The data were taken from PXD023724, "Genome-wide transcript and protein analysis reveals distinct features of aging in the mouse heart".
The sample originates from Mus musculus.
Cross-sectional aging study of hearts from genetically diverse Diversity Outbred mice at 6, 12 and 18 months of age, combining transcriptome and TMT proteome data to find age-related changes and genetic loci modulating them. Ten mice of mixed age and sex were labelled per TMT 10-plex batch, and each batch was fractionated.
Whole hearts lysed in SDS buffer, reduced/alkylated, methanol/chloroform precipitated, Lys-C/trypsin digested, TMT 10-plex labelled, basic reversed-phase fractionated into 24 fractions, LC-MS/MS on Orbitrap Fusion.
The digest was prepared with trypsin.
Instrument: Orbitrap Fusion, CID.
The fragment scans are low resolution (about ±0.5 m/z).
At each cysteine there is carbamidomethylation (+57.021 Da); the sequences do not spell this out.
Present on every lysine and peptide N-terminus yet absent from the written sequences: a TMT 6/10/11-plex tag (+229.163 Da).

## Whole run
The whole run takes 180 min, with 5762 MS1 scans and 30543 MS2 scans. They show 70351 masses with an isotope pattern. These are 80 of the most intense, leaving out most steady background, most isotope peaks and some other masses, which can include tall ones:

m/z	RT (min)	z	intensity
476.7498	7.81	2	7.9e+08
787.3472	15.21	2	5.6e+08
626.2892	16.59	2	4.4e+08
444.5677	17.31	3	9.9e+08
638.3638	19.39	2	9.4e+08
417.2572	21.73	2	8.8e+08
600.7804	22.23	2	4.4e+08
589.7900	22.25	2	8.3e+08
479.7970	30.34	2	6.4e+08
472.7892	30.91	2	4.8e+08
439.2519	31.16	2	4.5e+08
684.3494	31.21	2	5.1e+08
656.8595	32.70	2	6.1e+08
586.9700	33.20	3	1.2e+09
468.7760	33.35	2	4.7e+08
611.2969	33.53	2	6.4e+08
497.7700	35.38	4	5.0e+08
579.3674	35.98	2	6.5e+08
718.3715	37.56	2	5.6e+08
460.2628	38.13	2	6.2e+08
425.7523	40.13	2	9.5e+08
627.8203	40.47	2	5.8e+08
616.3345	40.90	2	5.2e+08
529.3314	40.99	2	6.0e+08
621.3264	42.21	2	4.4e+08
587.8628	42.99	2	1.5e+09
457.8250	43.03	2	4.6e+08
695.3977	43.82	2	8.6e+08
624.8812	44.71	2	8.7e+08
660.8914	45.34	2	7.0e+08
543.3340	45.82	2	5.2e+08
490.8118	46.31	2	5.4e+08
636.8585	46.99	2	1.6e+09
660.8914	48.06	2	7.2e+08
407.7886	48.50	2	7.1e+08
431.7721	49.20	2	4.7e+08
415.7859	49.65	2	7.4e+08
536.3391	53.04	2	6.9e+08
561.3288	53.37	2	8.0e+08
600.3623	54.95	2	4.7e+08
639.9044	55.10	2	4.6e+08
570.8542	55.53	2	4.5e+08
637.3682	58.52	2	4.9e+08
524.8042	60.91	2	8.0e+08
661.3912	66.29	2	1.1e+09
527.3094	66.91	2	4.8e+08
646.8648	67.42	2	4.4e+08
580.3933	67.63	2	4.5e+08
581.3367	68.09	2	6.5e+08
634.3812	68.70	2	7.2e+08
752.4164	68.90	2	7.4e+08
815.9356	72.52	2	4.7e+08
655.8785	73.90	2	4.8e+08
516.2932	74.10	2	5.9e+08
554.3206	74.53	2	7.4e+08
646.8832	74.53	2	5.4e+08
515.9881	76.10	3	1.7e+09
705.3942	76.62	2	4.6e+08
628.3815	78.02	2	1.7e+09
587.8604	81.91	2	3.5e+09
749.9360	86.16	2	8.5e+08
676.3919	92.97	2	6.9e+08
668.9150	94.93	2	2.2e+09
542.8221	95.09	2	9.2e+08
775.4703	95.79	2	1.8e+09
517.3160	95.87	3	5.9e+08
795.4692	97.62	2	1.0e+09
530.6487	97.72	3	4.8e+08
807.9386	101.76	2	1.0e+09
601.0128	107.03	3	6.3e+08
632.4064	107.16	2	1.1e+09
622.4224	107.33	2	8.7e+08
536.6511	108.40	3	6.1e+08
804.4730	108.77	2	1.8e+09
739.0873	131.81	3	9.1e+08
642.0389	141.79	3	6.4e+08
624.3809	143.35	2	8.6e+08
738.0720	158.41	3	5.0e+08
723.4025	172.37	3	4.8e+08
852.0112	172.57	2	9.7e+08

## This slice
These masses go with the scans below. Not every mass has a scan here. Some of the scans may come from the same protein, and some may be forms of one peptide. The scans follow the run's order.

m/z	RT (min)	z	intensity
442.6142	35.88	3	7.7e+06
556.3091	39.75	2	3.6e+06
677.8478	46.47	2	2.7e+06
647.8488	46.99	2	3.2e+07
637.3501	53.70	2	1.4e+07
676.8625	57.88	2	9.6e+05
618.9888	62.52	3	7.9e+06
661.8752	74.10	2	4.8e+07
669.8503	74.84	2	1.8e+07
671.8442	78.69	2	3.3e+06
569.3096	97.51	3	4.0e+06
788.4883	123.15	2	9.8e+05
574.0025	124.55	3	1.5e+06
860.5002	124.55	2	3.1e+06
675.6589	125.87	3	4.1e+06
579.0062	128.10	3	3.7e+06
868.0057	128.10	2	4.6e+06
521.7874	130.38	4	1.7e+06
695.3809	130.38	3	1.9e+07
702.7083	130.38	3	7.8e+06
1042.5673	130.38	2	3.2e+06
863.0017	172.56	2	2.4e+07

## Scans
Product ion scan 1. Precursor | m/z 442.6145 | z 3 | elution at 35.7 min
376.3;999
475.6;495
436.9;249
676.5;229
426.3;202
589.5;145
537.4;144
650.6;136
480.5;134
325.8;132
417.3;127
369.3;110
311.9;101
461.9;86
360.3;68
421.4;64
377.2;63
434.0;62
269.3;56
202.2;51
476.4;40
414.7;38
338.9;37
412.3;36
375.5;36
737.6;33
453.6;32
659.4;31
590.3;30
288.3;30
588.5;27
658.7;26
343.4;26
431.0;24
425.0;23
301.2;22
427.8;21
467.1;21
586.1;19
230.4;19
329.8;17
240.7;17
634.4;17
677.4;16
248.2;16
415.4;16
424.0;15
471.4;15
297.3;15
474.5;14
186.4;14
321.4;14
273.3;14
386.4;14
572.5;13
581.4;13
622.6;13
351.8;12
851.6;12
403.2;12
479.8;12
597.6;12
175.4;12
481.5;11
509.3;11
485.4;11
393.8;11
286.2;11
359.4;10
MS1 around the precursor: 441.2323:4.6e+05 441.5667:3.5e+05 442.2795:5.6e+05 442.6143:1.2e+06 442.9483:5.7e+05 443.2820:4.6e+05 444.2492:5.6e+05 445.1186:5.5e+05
Peptide call: IHGLSNVK - 99%
Source protein: Isocitrate dehydrogenase [NADP], mitochondrial (Idh2, P54071)
Fragment matches: 269.3 (b_3 2+), 325.8 (b_4 2+), 338.9 (y_4 2+), 343.4 (b_1), 360.3 (b_5-H2O 2+), 369.3 (b_5 2+), 376.3 (y_1), 377.2 (y_1 isotope), 417.3 (b_6-H2O 2+), 426.3 (b_6 2+), 436.9 (precursor-H2O 3+), 475.6 (y_2 or b_7 2+), 480.5 (b_2), 481.5 (b_2 isotope), 537.4 (b_3), 589.5 (y_3), 590.3 (y_3 isotope), 650.6 (b_4), 676.5 (y_4), 677.4 (y_4 isotope), 737.6 (b_5)

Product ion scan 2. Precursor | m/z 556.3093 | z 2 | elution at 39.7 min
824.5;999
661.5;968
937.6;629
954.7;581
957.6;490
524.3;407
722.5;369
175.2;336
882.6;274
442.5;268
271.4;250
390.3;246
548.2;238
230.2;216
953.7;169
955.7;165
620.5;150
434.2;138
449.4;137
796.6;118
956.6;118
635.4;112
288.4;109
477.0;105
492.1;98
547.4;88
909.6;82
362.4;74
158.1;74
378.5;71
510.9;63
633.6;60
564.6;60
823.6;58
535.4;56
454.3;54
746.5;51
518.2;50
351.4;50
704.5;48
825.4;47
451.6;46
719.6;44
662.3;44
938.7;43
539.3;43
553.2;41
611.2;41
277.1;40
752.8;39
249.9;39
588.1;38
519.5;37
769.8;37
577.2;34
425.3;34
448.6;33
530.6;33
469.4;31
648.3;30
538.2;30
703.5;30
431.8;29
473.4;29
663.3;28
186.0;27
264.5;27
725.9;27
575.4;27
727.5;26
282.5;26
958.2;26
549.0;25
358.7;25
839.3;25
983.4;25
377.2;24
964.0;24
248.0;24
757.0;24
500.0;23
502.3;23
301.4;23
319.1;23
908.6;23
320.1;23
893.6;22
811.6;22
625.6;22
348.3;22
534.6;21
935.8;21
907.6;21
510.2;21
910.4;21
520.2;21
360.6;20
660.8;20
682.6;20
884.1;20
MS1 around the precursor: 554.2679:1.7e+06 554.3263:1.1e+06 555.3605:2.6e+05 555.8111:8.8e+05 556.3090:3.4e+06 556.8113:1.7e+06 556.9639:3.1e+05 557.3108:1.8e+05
Peptide call: CSALYLR - 99%
Source protein: Glycerol-3-phosphate phosphatase (Pgp, Q8CHP8)
Fragment matches: 158.1 (y_1-NH3), 175.2 (y_1), 288.4 (y_2), 390.3 (b_1), 434.2 (y_3-NH3), 449.4 (a_2), 635.4 (y_5), 661.5 (b_4), 662.3 (b_4 isotope), 704.5 (y_6-H2O), 722.5 (y_6), 824.5 (b_5), 825.4 (b_5 isotope), 937.6 (b_6), 938.7 (b_6 isotope)

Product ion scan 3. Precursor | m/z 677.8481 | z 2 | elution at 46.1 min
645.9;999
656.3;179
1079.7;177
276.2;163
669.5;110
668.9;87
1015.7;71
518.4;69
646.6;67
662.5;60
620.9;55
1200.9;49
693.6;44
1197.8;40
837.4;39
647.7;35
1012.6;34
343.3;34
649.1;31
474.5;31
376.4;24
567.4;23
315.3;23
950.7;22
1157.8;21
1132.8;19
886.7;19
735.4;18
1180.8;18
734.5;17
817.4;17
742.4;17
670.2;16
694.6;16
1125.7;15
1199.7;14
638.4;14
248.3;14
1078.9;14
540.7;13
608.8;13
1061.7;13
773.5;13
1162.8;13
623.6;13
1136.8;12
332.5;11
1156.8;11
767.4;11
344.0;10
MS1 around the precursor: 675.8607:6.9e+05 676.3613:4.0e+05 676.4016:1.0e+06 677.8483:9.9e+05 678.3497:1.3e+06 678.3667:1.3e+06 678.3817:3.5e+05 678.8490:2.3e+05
Peptide call: LMM[Oxidation]SELETR - 90%; LM[Oxidation]MSELETR - 10%
The fragments leave the site open.
Source protein: Adenylate kinase 4, mitochondrial (Ak4, Q9WUR9)
Fragment matches (first sequence): 276.2 (y_2), 343.3 (b_1), 474.5 (b_2), 518.4 (y_4), 668.9 (precursor-H2O 2+), 837.4 (b_5), 950.7 (b_6), 1012.6 (y_8), 1079.7 (b_7)

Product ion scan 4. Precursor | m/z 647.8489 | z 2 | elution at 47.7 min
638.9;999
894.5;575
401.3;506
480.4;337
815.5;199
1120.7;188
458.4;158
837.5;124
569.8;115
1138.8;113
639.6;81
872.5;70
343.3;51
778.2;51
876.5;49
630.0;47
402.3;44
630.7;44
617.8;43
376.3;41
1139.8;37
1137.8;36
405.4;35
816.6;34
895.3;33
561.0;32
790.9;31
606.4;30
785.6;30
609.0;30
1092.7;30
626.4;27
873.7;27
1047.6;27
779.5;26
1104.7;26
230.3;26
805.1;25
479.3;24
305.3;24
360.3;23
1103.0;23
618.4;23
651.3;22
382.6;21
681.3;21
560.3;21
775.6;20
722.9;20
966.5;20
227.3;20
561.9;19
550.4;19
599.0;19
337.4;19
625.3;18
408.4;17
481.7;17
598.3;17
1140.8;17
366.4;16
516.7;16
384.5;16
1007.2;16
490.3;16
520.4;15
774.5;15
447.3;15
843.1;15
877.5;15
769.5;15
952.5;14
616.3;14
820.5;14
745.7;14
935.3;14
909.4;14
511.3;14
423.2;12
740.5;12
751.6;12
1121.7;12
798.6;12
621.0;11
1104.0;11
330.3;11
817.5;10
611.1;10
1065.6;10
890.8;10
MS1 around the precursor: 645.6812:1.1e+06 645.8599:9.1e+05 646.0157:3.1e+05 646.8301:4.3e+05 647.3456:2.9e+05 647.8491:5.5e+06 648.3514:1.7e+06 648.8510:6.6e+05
Peptide call: LDGNQDLIR, carrying a sodium ion in place of a proton (+21.982 Da) at an undetermined site - 90%
Source protein: Isocitrate dehydrogenase [NADP], mitochondrial (Idh2, P54071)
Fragment matches: 343.3 (b_1), 401.3 (y_3), 402.3 (y_3 isotope), 480.4 (b_2), 626.4 (y_5-H2O), 638.9 (precursor-H2O 2+), 651.3 (b_4), 779.5 (b_5), 815.5 (y_7), 816.6 (y_7 isotope), 876.5 (b_6-H2O), 894.5 (b_6), 895.3 (b_6 isotope), 1120.7 (b_8), 1121.7 (b_8 isotope)

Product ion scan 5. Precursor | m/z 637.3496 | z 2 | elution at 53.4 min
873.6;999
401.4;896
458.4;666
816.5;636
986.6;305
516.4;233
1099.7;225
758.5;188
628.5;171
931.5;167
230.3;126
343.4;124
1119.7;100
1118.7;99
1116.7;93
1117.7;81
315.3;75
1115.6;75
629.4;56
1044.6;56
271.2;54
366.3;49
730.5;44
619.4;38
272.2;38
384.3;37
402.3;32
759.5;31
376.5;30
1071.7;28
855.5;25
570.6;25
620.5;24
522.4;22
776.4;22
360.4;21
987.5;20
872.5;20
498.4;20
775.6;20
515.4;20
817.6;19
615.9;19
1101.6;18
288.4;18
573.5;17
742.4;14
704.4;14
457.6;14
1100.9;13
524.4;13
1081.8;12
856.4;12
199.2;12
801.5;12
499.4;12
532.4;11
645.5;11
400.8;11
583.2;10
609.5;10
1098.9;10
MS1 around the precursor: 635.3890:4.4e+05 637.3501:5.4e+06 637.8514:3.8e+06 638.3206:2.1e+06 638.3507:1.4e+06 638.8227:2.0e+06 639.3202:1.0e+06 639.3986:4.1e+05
Relative to scan 4, the neutral mass is about 21.00 Da lighter. Shared peaks include scan 4's b_1 and y_3. Moved by the same mass: scan 4's b_5 to 758.5, b_6 to 873.6, b_8 to 1099.7.
Peptide call: LDGNQ[Deamidated]DLIR - 99%
Source protein: Isocitrate dehydrogenase [NADP], mitochondrial (Idh2, P54071)
Fragment matches: 271.2 (y_2-NH3), 315.3 (a_1), 343.4 (b_1), 384.3 (y_3-NH3), 401.4 (y_3), 402.3 (y_3 isotope), 458.4 (b_2), 516.4 (y_4), 628.5 (precursor-H2O 2+), 730.5 (a_5), 758.5 (b_5), 816.5 (y_7), 817.6 (y_7 isotope), 855.5 (b_6-H2O), 873.6 (b_6), 931.5 (y_8), 986.6 (b_7), 987.5 (b_7 isotope), 1071.7 (a_8), 1099.7 (b_8), 1100.9 (b_8 isotope)

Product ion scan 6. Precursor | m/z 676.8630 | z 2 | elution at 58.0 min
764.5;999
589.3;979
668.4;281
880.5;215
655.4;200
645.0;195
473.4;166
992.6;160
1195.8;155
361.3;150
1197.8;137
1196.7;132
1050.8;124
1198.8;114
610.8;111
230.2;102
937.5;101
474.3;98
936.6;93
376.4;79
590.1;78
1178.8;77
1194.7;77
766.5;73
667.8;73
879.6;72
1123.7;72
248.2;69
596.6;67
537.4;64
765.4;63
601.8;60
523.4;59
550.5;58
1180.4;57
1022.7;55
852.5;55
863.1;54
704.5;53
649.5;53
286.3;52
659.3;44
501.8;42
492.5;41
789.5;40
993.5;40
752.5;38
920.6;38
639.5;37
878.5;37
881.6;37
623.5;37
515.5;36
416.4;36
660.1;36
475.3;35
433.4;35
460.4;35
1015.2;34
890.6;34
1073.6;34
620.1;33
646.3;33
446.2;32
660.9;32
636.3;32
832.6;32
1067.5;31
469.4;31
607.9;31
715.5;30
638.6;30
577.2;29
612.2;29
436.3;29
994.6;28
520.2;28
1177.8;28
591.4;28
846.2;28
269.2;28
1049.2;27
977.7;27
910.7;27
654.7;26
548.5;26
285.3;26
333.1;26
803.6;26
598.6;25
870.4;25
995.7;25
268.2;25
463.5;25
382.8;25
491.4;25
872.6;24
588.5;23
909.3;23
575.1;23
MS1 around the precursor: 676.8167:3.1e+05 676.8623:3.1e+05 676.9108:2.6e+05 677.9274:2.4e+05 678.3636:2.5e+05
Peptide call: MLDYQGLQR - 99%
Source protein: Galactocerebrosidase (Galc, P54818)
Fragment matches: 361.3 (b_1), 416.4 (y_3), 473.4 (y_4), 474.3 (b_2), 475.3 (b_2 isotope), 589.3 (b_3), 752.5 (b_4), 764.5 (y_6), 765.4 (y_6 isotope), 879.6 (y_7), 880.5 (b_5), 881.6 (b_5 isotope), 920.6 (b_6-NH3), 937.5 (b_6), 992.6 (y_8), 993.5 (y_8 isotope), 1050.8 (b_7), 1178.8 (b_8)

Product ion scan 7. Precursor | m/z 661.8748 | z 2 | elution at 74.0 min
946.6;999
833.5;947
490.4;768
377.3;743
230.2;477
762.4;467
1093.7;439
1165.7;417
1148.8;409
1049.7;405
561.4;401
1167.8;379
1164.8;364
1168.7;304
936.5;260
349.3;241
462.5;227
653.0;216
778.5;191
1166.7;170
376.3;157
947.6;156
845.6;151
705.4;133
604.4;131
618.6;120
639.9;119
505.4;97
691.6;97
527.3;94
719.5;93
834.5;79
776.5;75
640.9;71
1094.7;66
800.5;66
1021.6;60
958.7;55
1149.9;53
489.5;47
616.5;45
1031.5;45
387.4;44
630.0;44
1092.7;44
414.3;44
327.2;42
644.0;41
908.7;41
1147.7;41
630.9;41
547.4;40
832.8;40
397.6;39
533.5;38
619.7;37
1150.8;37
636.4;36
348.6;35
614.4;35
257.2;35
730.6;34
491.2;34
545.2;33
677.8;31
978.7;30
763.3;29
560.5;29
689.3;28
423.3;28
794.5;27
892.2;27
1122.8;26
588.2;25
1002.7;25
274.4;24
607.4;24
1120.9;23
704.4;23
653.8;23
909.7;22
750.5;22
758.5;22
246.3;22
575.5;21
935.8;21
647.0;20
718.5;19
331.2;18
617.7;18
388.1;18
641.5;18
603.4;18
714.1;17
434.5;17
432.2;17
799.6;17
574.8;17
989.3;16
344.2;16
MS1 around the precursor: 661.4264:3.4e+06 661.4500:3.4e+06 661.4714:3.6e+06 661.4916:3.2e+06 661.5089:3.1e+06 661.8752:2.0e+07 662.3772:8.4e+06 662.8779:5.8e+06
Peptide call: FIAGTGCLVR - 99%
Source protein: Glycerol-3-phosphate phosphatase (Pgp, Q8CHP8)
Fragment matches: 274.4 (y_2), 349.3 (a_1), 377.3 (b_1), 387.4 (y_3), 462.5 (a_2), 490.4 (b_2), 491.2 (b_2 isotope), 533.5 (a_3), 547.4 (y_4), 561.4 (b_3), 604.4 (y_5), 618.6 (b_4), 619.7 (b_4 isotope), 653.0 (precursor-H2O 2+), 691.6 (a_5), 705.4 (y_6), 719.5 (b_5), 758.5 (b_6-H2O), 762.4 (y_7), 763.3 (y_7 isotope), 776.5 (b_6), 833.5 (y_8), 834.5 (y_8 isotope), 936.5 (b_7), 946.6 (y_9), 947.6 (y_9 isotope), 1021.6 (a_8), 1049.7 (b_8), 1148.8 (b_9), 1149.9 (b_9 isotope)

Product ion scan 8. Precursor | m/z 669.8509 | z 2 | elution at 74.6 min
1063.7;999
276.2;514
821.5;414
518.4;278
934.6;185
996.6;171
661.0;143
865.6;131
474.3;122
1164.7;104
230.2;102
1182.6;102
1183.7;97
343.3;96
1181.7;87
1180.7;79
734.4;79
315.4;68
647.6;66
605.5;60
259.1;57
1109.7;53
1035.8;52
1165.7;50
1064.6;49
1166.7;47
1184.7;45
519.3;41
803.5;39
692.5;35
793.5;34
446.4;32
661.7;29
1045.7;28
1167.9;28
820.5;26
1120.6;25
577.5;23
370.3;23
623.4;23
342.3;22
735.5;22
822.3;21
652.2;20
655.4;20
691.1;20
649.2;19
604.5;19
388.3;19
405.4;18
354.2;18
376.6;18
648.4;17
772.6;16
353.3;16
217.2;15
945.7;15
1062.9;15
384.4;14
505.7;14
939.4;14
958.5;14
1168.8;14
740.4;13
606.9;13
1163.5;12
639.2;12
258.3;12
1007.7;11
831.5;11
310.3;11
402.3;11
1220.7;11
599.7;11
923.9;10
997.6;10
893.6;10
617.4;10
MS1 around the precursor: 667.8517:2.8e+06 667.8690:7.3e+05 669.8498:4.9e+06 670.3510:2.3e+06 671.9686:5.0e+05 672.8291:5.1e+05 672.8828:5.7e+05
Relative to scan 3, this peptide measures about 15.99 Da lighter. Recurring here: scan 3's b_1, b_2, y_2 and y_4. Moved by the same mass: scan 3's b_5 to 821.5, b_6 to 934.6, b_7 to 1063.7, y_8 to 996.6.
Peptide call: LMMSELETR - 99%
Source protein: Adenylate kinase 4, mitochondrial (Ak4, Q9WUR9)
Fragment matches: 276.2 (y_2), 315.4 (a_1), 343.3 (b_1), 446.4 (a_2), 474.3 (b_2), 518.4 (y_4), 519.3 (y_4 isotope), 577.5 (a_3), 605.5 (b_3), 661.0 (precursor-H2O 2+), 692.5 (b_4), 734.4 (y_6), 735.5 (y_6 isotope), 793.5 (a_5), 803.5 (b_5-H2O), 821.5 (b_5), 865.6 (y_7), 934.6 (b_6), 996.6 (y_8), 997.6 (y_8 isotope), 1045.7 (b_7-H2O), 1063.7 (b_7), 1064.6 (b_7 isotope), 1164.7 (b_8), 1165.7 (b_8 isotope)

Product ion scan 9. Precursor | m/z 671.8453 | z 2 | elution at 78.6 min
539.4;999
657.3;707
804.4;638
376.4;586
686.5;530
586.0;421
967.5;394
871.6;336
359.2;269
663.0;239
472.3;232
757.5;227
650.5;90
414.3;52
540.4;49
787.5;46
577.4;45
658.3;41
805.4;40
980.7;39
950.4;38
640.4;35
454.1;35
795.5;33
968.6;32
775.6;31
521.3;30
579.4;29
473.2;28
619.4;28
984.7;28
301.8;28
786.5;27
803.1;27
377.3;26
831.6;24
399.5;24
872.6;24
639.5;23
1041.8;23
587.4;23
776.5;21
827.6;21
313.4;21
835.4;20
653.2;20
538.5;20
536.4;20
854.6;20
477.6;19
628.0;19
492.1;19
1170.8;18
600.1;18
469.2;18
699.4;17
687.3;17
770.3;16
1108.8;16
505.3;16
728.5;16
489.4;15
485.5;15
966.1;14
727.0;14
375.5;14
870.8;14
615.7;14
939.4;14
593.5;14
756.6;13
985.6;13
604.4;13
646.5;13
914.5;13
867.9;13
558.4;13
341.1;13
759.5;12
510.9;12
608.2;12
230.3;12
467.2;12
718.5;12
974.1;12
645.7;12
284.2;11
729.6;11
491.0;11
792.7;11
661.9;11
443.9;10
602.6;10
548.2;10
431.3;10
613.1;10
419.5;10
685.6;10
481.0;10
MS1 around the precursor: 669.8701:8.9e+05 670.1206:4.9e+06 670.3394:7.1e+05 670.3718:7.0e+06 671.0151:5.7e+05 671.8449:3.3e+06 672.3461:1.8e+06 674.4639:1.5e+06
Peptide call: not identified

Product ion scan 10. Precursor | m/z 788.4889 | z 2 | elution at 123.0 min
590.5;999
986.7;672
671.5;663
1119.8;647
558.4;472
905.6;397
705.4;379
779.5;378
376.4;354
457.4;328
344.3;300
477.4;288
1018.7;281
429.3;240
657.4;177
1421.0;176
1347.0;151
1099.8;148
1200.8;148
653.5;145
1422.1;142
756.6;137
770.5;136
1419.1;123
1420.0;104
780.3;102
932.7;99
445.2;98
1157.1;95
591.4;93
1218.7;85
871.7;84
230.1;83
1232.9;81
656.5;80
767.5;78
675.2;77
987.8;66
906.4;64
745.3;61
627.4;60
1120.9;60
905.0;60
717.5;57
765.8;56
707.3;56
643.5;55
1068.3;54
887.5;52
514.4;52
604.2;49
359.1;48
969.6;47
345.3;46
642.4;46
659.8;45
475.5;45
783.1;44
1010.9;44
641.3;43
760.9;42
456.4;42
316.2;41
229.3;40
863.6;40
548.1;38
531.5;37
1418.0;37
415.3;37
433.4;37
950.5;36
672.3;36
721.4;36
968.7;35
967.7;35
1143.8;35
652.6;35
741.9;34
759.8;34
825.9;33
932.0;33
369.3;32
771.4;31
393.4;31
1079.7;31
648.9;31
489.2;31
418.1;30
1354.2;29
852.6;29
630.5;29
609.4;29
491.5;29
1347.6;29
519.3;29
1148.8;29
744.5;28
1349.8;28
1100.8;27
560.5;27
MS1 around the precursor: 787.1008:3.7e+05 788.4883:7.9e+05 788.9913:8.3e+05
Peptide call: NITLLSDITK - 99%
Source protein: Thioredoxin-dependent peroxide reductase, mitochondrial (Prdx3, P20108)
Fragment matches: 344.3 (b_1), 376.4 (y_1), 429.3 (a_2), 457.4 (b_2), 477.4 (y_2), 558.4 (b_3), 590.5 (y_3), 591.4 (y_3 isotope), 643.5 (a_4), 653.5 (b_4-H2O), 671.5 (b_4), 705.4 (y_4), 756.6 (a_5), 767.5 (b_5-NH3), 779.5 (precursor-H2O 2+), 871.7 (b_6), 905.6 (y_6), 968.7 (b_7-H2O), 969.6 (b_7-NH3), 986.7 (b_7), 987.8 (b_7 isotope), 1018.7 (y_7), 1099.8 (b_8), 1100.8 (b_8 isotope), 1119.8 (y_8), 1120.9 (y_8 isotope), 1200.8 (b_9), 1232.9 (y_9)

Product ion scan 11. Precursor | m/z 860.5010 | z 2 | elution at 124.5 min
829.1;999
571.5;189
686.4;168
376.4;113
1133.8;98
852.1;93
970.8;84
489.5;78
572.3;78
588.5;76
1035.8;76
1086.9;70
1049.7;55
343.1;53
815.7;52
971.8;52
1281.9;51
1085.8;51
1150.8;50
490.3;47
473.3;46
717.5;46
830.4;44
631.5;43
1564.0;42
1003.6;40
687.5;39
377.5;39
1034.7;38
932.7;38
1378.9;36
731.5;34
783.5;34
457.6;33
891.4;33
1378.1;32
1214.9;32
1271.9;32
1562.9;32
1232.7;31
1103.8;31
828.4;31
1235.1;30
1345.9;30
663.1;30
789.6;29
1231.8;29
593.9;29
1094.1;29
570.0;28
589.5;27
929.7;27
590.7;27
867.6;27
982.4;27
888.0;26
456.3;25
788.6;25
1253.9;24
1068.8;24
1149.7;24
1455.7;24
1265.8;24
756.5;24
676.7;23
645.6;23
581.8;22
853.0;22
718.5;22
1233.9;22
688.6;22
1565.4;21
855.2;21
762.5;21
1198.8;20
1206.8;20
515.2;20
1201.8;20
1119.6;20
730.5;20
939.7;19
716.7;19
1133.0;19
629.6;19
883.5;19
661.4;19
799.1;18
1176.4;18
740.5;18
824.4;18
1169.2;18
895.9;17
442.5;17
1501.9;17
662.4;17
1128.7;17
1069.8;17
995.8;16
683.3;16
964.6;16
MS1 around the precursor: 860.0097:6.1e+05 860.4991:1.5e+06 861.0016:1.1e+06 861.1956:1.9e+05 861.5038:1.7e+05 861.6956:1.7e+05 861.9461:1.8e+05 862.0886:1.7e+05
Peptide call: LIDDM[Oxidation]VAQ[Deamidated]VLK - 98%
Source protein: Isocitrate dehydrogenase [NADP], mitochondrial (Idh2, P54071)
Fragment matches: 376.4 (y_1), 377.5 (y_1 isotope), 456.3 (b_2), 489.5 (y_2), 571.5 (b_3), 572.3 (b_3 isotope), 588.5 (y_3), 589.5 (y_3 isotope), 686.4 (b_4), 687.5 (b_4 isotope), 717.5 (y_4), 718.5 (y_4 isotope), 788.6 (y_5), 932.7 (b_6), 1003.6 (b_7), 1034.7 (y_7), 1149.7 (y_8), 1231.8 (b_9)

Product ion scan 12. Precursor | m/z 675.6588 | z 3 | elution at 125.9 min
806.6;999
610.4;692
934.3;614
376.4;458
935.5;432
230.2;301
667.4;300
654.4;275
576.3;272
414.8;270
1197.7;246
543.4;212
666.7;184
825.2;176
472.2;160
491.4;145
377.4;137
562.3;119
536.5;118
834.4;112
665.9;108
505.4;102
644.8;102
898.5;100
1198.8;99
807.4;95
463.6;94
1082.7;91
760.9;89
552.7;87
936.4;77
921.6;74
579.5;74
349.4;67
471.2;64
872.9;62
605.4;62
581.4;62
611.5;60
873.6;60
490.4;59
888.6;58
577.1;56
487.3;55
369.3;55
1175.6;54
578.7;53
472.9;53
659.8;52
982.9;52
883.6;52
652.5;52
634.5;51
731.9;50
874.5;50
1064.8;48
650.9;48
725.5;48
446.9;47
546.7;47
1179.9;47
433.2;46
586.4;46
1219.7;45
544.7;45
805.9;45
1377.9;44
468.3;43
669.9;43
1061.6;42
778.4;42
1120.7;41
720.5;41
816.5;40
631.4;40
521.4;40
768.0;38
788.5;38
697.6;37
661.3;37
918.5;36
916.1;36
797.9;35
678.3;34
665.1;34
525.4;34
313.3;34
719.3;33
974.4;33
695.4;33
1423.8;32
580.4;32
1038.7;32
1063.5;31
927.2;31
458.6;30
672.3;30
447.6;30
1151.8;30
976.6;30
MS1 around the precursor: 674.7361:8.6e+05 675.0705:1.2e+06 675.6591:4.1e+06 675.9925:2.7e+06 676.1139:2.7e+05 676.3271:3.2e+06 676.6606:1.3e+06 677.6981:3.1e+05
Peptide call: unknown

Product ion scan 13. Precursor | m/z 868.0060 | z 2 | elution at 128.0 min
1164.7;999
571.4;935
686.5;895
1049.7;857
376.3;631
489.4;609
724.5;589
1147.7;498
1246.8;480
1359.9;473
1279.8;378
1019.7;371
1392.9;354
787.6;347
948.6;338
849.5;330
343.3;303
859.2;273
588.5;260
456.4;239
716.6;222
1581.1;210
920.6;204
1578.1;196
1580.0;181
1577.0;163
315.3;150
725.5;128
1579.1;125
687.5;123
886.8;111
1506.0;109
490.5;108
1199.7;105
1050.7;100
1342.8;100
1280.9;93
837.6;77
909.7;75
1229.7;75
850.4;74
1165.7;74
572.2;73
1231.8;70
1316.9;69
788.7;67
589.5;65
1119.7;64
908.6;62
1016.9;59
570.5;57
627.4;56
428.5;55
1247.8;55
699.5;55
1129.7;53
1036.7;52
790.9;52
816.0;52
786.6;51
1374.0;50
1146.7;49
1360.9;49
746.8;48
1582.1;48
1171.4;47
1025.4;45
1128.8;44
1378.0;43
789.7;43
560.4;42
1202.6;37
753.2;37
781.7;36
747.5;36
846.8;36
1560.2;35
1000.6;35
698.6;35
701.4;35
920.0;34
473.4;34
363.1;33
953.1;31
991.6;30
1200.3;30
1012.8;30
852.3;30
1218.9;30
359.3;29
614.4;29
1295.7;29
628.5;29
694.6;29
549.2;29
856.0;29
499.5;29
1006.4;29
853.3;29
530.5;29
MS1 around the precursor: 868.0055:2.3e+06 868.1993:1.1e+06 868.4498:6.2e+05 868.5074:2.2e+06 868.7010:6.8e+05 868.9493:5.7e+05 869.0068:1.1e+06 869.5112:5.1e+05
Relative to scan 11, this peptide measures about 15.01 Da heavier. The peaks in common include that scan's b_2, b_3, b_4, y_1, y_2 and y_3. Moved by the same mass: that scan's b_9 to 1246.8, y_7 to 1049.7, y_8 to 1164.7.
Peptide call: LIDDM[Dioxidation]VAQVLK - 90%
Source protein: Isocitrate dehydrogenase [NADP], mitochondrial (Idh2, P54071)
Fragment matches: 315.3 (a_1), 343.3 (b_1), 359.3 (y_1-NH3), 376.3 (y_1), 428.5 (a_2), 456.4 (b_2), 489.4 (y_2), 490.5 (y_2 isotope), 570.5 (y_3-H2O), 571.4 (b_3), 572.2 (b_3 isotope), 588.5 (y_3), 589.5 (y_3 isotope), 686.5 (b_4), 687.5 (b_4 isotope), 698.6 (y_4-H2O), 699.5 (y_4-NH3), 716.6 (y_4), 787.6 (y_5), 788.7 (y_5 isotope), 849.5 (b_5), 850.4 (b_5 isotope), 859.2 (precursor-H2O 2+), 886.8 (y_6), 920.6 (a_6), 948.6 (b_6), 1019.7 (b_7), 1049.7 (y_7), 1050.7 (y_7 isotope), 1129.7 (b_8-H2O), 1146.7 (y_8-H2O), 1147.7 (b_8), 1164.7 (y_8), 1165.7 (y_8 isotope), 1229.7 (b_9-NH3), 1246.8 (b_9), 1247.8 (b_9 isotope), 1279.8 (y_9), 1280.9 (y_9 isotope), 1342.8 (b_10-NH3), 1359.9 (b_10), 1360.9 (b_10 isotope), 1392.9 (y_10)

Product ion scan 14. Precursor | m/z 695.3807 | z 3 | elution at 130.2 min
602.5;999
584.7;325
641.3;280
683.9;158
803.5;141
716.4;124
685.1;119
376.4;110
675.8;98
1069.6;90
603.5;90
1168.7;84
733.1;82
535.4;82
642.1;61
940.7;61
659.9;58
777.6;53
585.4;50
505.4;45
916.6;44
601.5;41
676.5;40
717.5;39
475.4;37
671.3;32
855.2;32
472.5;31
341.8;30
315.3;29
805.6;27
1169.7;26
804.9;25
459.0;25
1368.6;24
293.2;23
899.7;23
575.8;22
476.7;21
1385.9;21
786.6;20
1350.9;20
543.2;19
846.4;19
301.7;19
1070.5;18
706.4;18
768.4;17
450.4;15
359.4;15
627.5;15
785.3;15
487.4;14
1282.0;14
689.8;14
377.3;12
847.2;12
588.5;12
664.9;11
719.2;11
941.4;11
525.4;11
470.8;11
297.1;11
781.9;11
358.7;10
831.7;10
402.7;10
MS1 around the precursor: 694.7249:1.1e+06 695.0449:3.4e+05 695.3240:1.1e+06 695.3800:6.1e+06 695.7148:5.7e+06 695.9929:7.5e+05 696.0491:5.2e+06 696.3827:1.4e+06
Peptide call: EISFAYEVLSNPEK - 99%
Source protein: DnaJ homolog subfamily A member 2 (Dnaja2, Q9QYJ0)
Fragment matches: 376.4 (y_1), 377.3 (y_1 isotope), 459.0 (y_6 2+), 472.5 (b_2), 505.4 (y_2), 535.4 (b_7 2+), 584.7 (b_8 2+), 602.5 (y_3), 603.5 (y_3 isotope), 641.3 (b_9 2+), 675.8 (b_10-H2O 2+), 716.4 (y_4), 717.5 (y_4 isotope), 733.1 (b_11-H2O 2+), 777.6 (b_5), 803.5 (y_5), 899.7 (y_6-NH3), 916.6 (y_6), 940.7 (b_6), 1069.6 (b_7), 1070.5 (b_7 isotope), 1168.7 (b_8), 1169.7 (b_8 isotope)

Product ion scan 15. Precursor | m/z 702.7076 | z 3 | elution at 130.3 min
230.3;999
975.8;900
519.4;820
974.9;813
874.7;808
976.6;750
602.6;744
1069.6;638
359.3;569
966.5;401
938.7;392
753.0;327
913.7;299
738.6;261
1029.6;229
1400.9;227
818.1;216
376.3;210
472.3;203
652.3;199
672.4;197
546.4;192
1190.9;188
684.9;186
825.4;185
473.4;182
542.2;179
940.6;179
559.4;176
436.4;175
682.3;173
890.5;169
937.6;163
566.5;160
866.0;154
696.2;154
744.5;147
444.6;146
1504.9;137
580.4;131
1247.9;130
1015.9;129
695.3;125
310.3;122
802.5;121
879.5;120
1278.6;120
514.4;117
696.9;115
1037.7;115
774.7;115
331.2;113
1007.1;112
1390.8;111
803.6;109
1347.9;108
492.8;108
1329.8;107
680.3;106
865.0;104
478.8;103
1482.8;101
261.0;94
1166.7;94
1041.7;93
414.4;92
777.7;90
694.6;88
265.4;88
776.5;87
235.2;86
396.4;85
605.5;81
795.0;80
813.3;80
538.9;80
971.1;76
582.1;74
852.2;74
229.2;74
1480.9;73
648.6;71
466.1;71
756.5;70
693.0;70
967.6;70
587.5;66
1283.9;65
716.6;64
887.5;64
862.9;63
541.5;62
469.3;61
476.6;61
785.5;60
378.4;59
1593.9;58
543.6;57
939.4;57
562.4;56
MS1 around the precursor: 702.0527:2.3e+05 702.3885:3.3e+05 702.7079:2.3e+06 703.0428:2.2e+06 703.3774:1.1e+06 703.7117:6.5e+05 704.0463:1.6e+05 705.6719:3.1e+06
Peptide call: none found

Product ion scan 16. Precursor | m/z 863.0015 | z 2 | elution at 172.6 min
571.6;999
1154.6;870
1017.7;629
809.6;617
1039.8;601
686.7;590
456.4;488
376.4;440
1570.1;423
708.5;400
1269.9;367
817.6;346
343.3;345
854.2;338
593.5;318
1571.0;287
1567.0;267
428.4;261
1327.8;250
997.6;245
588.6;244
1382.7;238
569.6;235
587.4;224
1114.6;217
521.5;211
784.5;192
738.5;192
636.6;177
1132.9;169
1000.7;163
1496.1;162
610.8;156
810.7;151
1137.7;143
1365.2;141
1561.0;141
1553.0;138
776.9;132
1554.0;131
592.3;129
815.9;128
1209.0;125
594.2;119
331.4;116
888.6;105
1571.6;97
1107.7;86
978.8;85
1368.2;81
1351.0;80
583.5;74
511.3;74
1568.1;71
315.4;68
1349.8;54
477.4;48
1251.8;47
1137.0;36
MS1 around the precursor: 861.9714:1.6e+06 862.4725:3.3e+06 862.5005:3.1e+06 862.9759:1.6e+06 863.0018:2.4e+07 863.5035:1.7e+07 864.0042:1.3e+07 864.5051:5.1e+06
Peptide call: none found

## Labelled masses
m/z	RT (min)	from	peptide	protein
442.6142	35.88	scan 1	IHGLSNVK	Idh2
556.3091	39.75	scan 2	CSALYLR	Pgp
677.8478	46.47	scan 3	LMM[Oxidation]SELETR (site uncertain)	Ak4
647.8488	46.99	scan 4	LDGNQDLIR with a sodium ion in place of a proton (+21.982 Da) (unlocalised)	Idh2
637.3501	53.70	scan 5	LDGNQ[Deamidated]DLIR	Idh2
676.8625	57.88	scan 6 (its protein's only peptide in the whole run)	MLDYQGLQR	Galc (rests on one peptide)
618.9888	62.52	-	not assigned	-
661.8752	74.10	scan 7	FIAGTGCLVR	Pgp
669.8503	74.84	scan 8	LMMSELETR	Ak4
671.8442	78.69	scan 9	not assigned	-
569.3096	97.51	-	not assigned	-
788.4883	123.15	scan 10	NITLLSDITK	Prdx3
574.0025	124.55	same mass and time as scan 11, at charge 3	LIDDM[Oxidation]VAQ[Deamidated]VLK	Idh2
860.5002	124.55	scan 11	LIDDM[Oxidation]VAQ[Deamidated]VLK	Idh2
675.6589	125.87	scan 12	not assigned	-
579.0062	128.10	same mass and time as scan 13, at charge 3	LIDDM[Dioxidation]VAQVLK	Idh2
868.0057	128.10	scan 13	LIDDM[Dioxidation]VAQVLK	Idh2
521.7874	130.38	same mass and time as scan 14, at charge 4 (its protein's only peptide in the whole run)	EISFAYEVLSNPEK	Dnaja2 (rests on one peptide)
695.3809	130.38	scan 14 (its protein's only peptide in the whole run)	EISFAYEVLSNPEK	Dnaja2 (rests on one peptide)
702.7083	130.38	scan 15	not assigned	-
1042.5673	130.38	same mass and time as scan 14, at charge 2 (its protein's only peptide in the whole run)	EISFAYEVLSNPEK	Dnaja2 (rests on one peptide)
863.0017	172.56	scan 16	not assigned	-

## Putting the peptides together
- Scans 1, 4, 5, 11 and 13: 3 peptides of Isocitrate dehydrogenase [NADP], mitochondrial (Idh2, P54071). These scans cover residues 289-299, 385-393 and 419-426 of its 452 residues.
- Scans 2 and 7: 2 peptides of Glycerol-3-phosphate phosphatase (Pgp, Q8CHP8). These scans cover residues 104-110 and 211-220 of its 321 residues.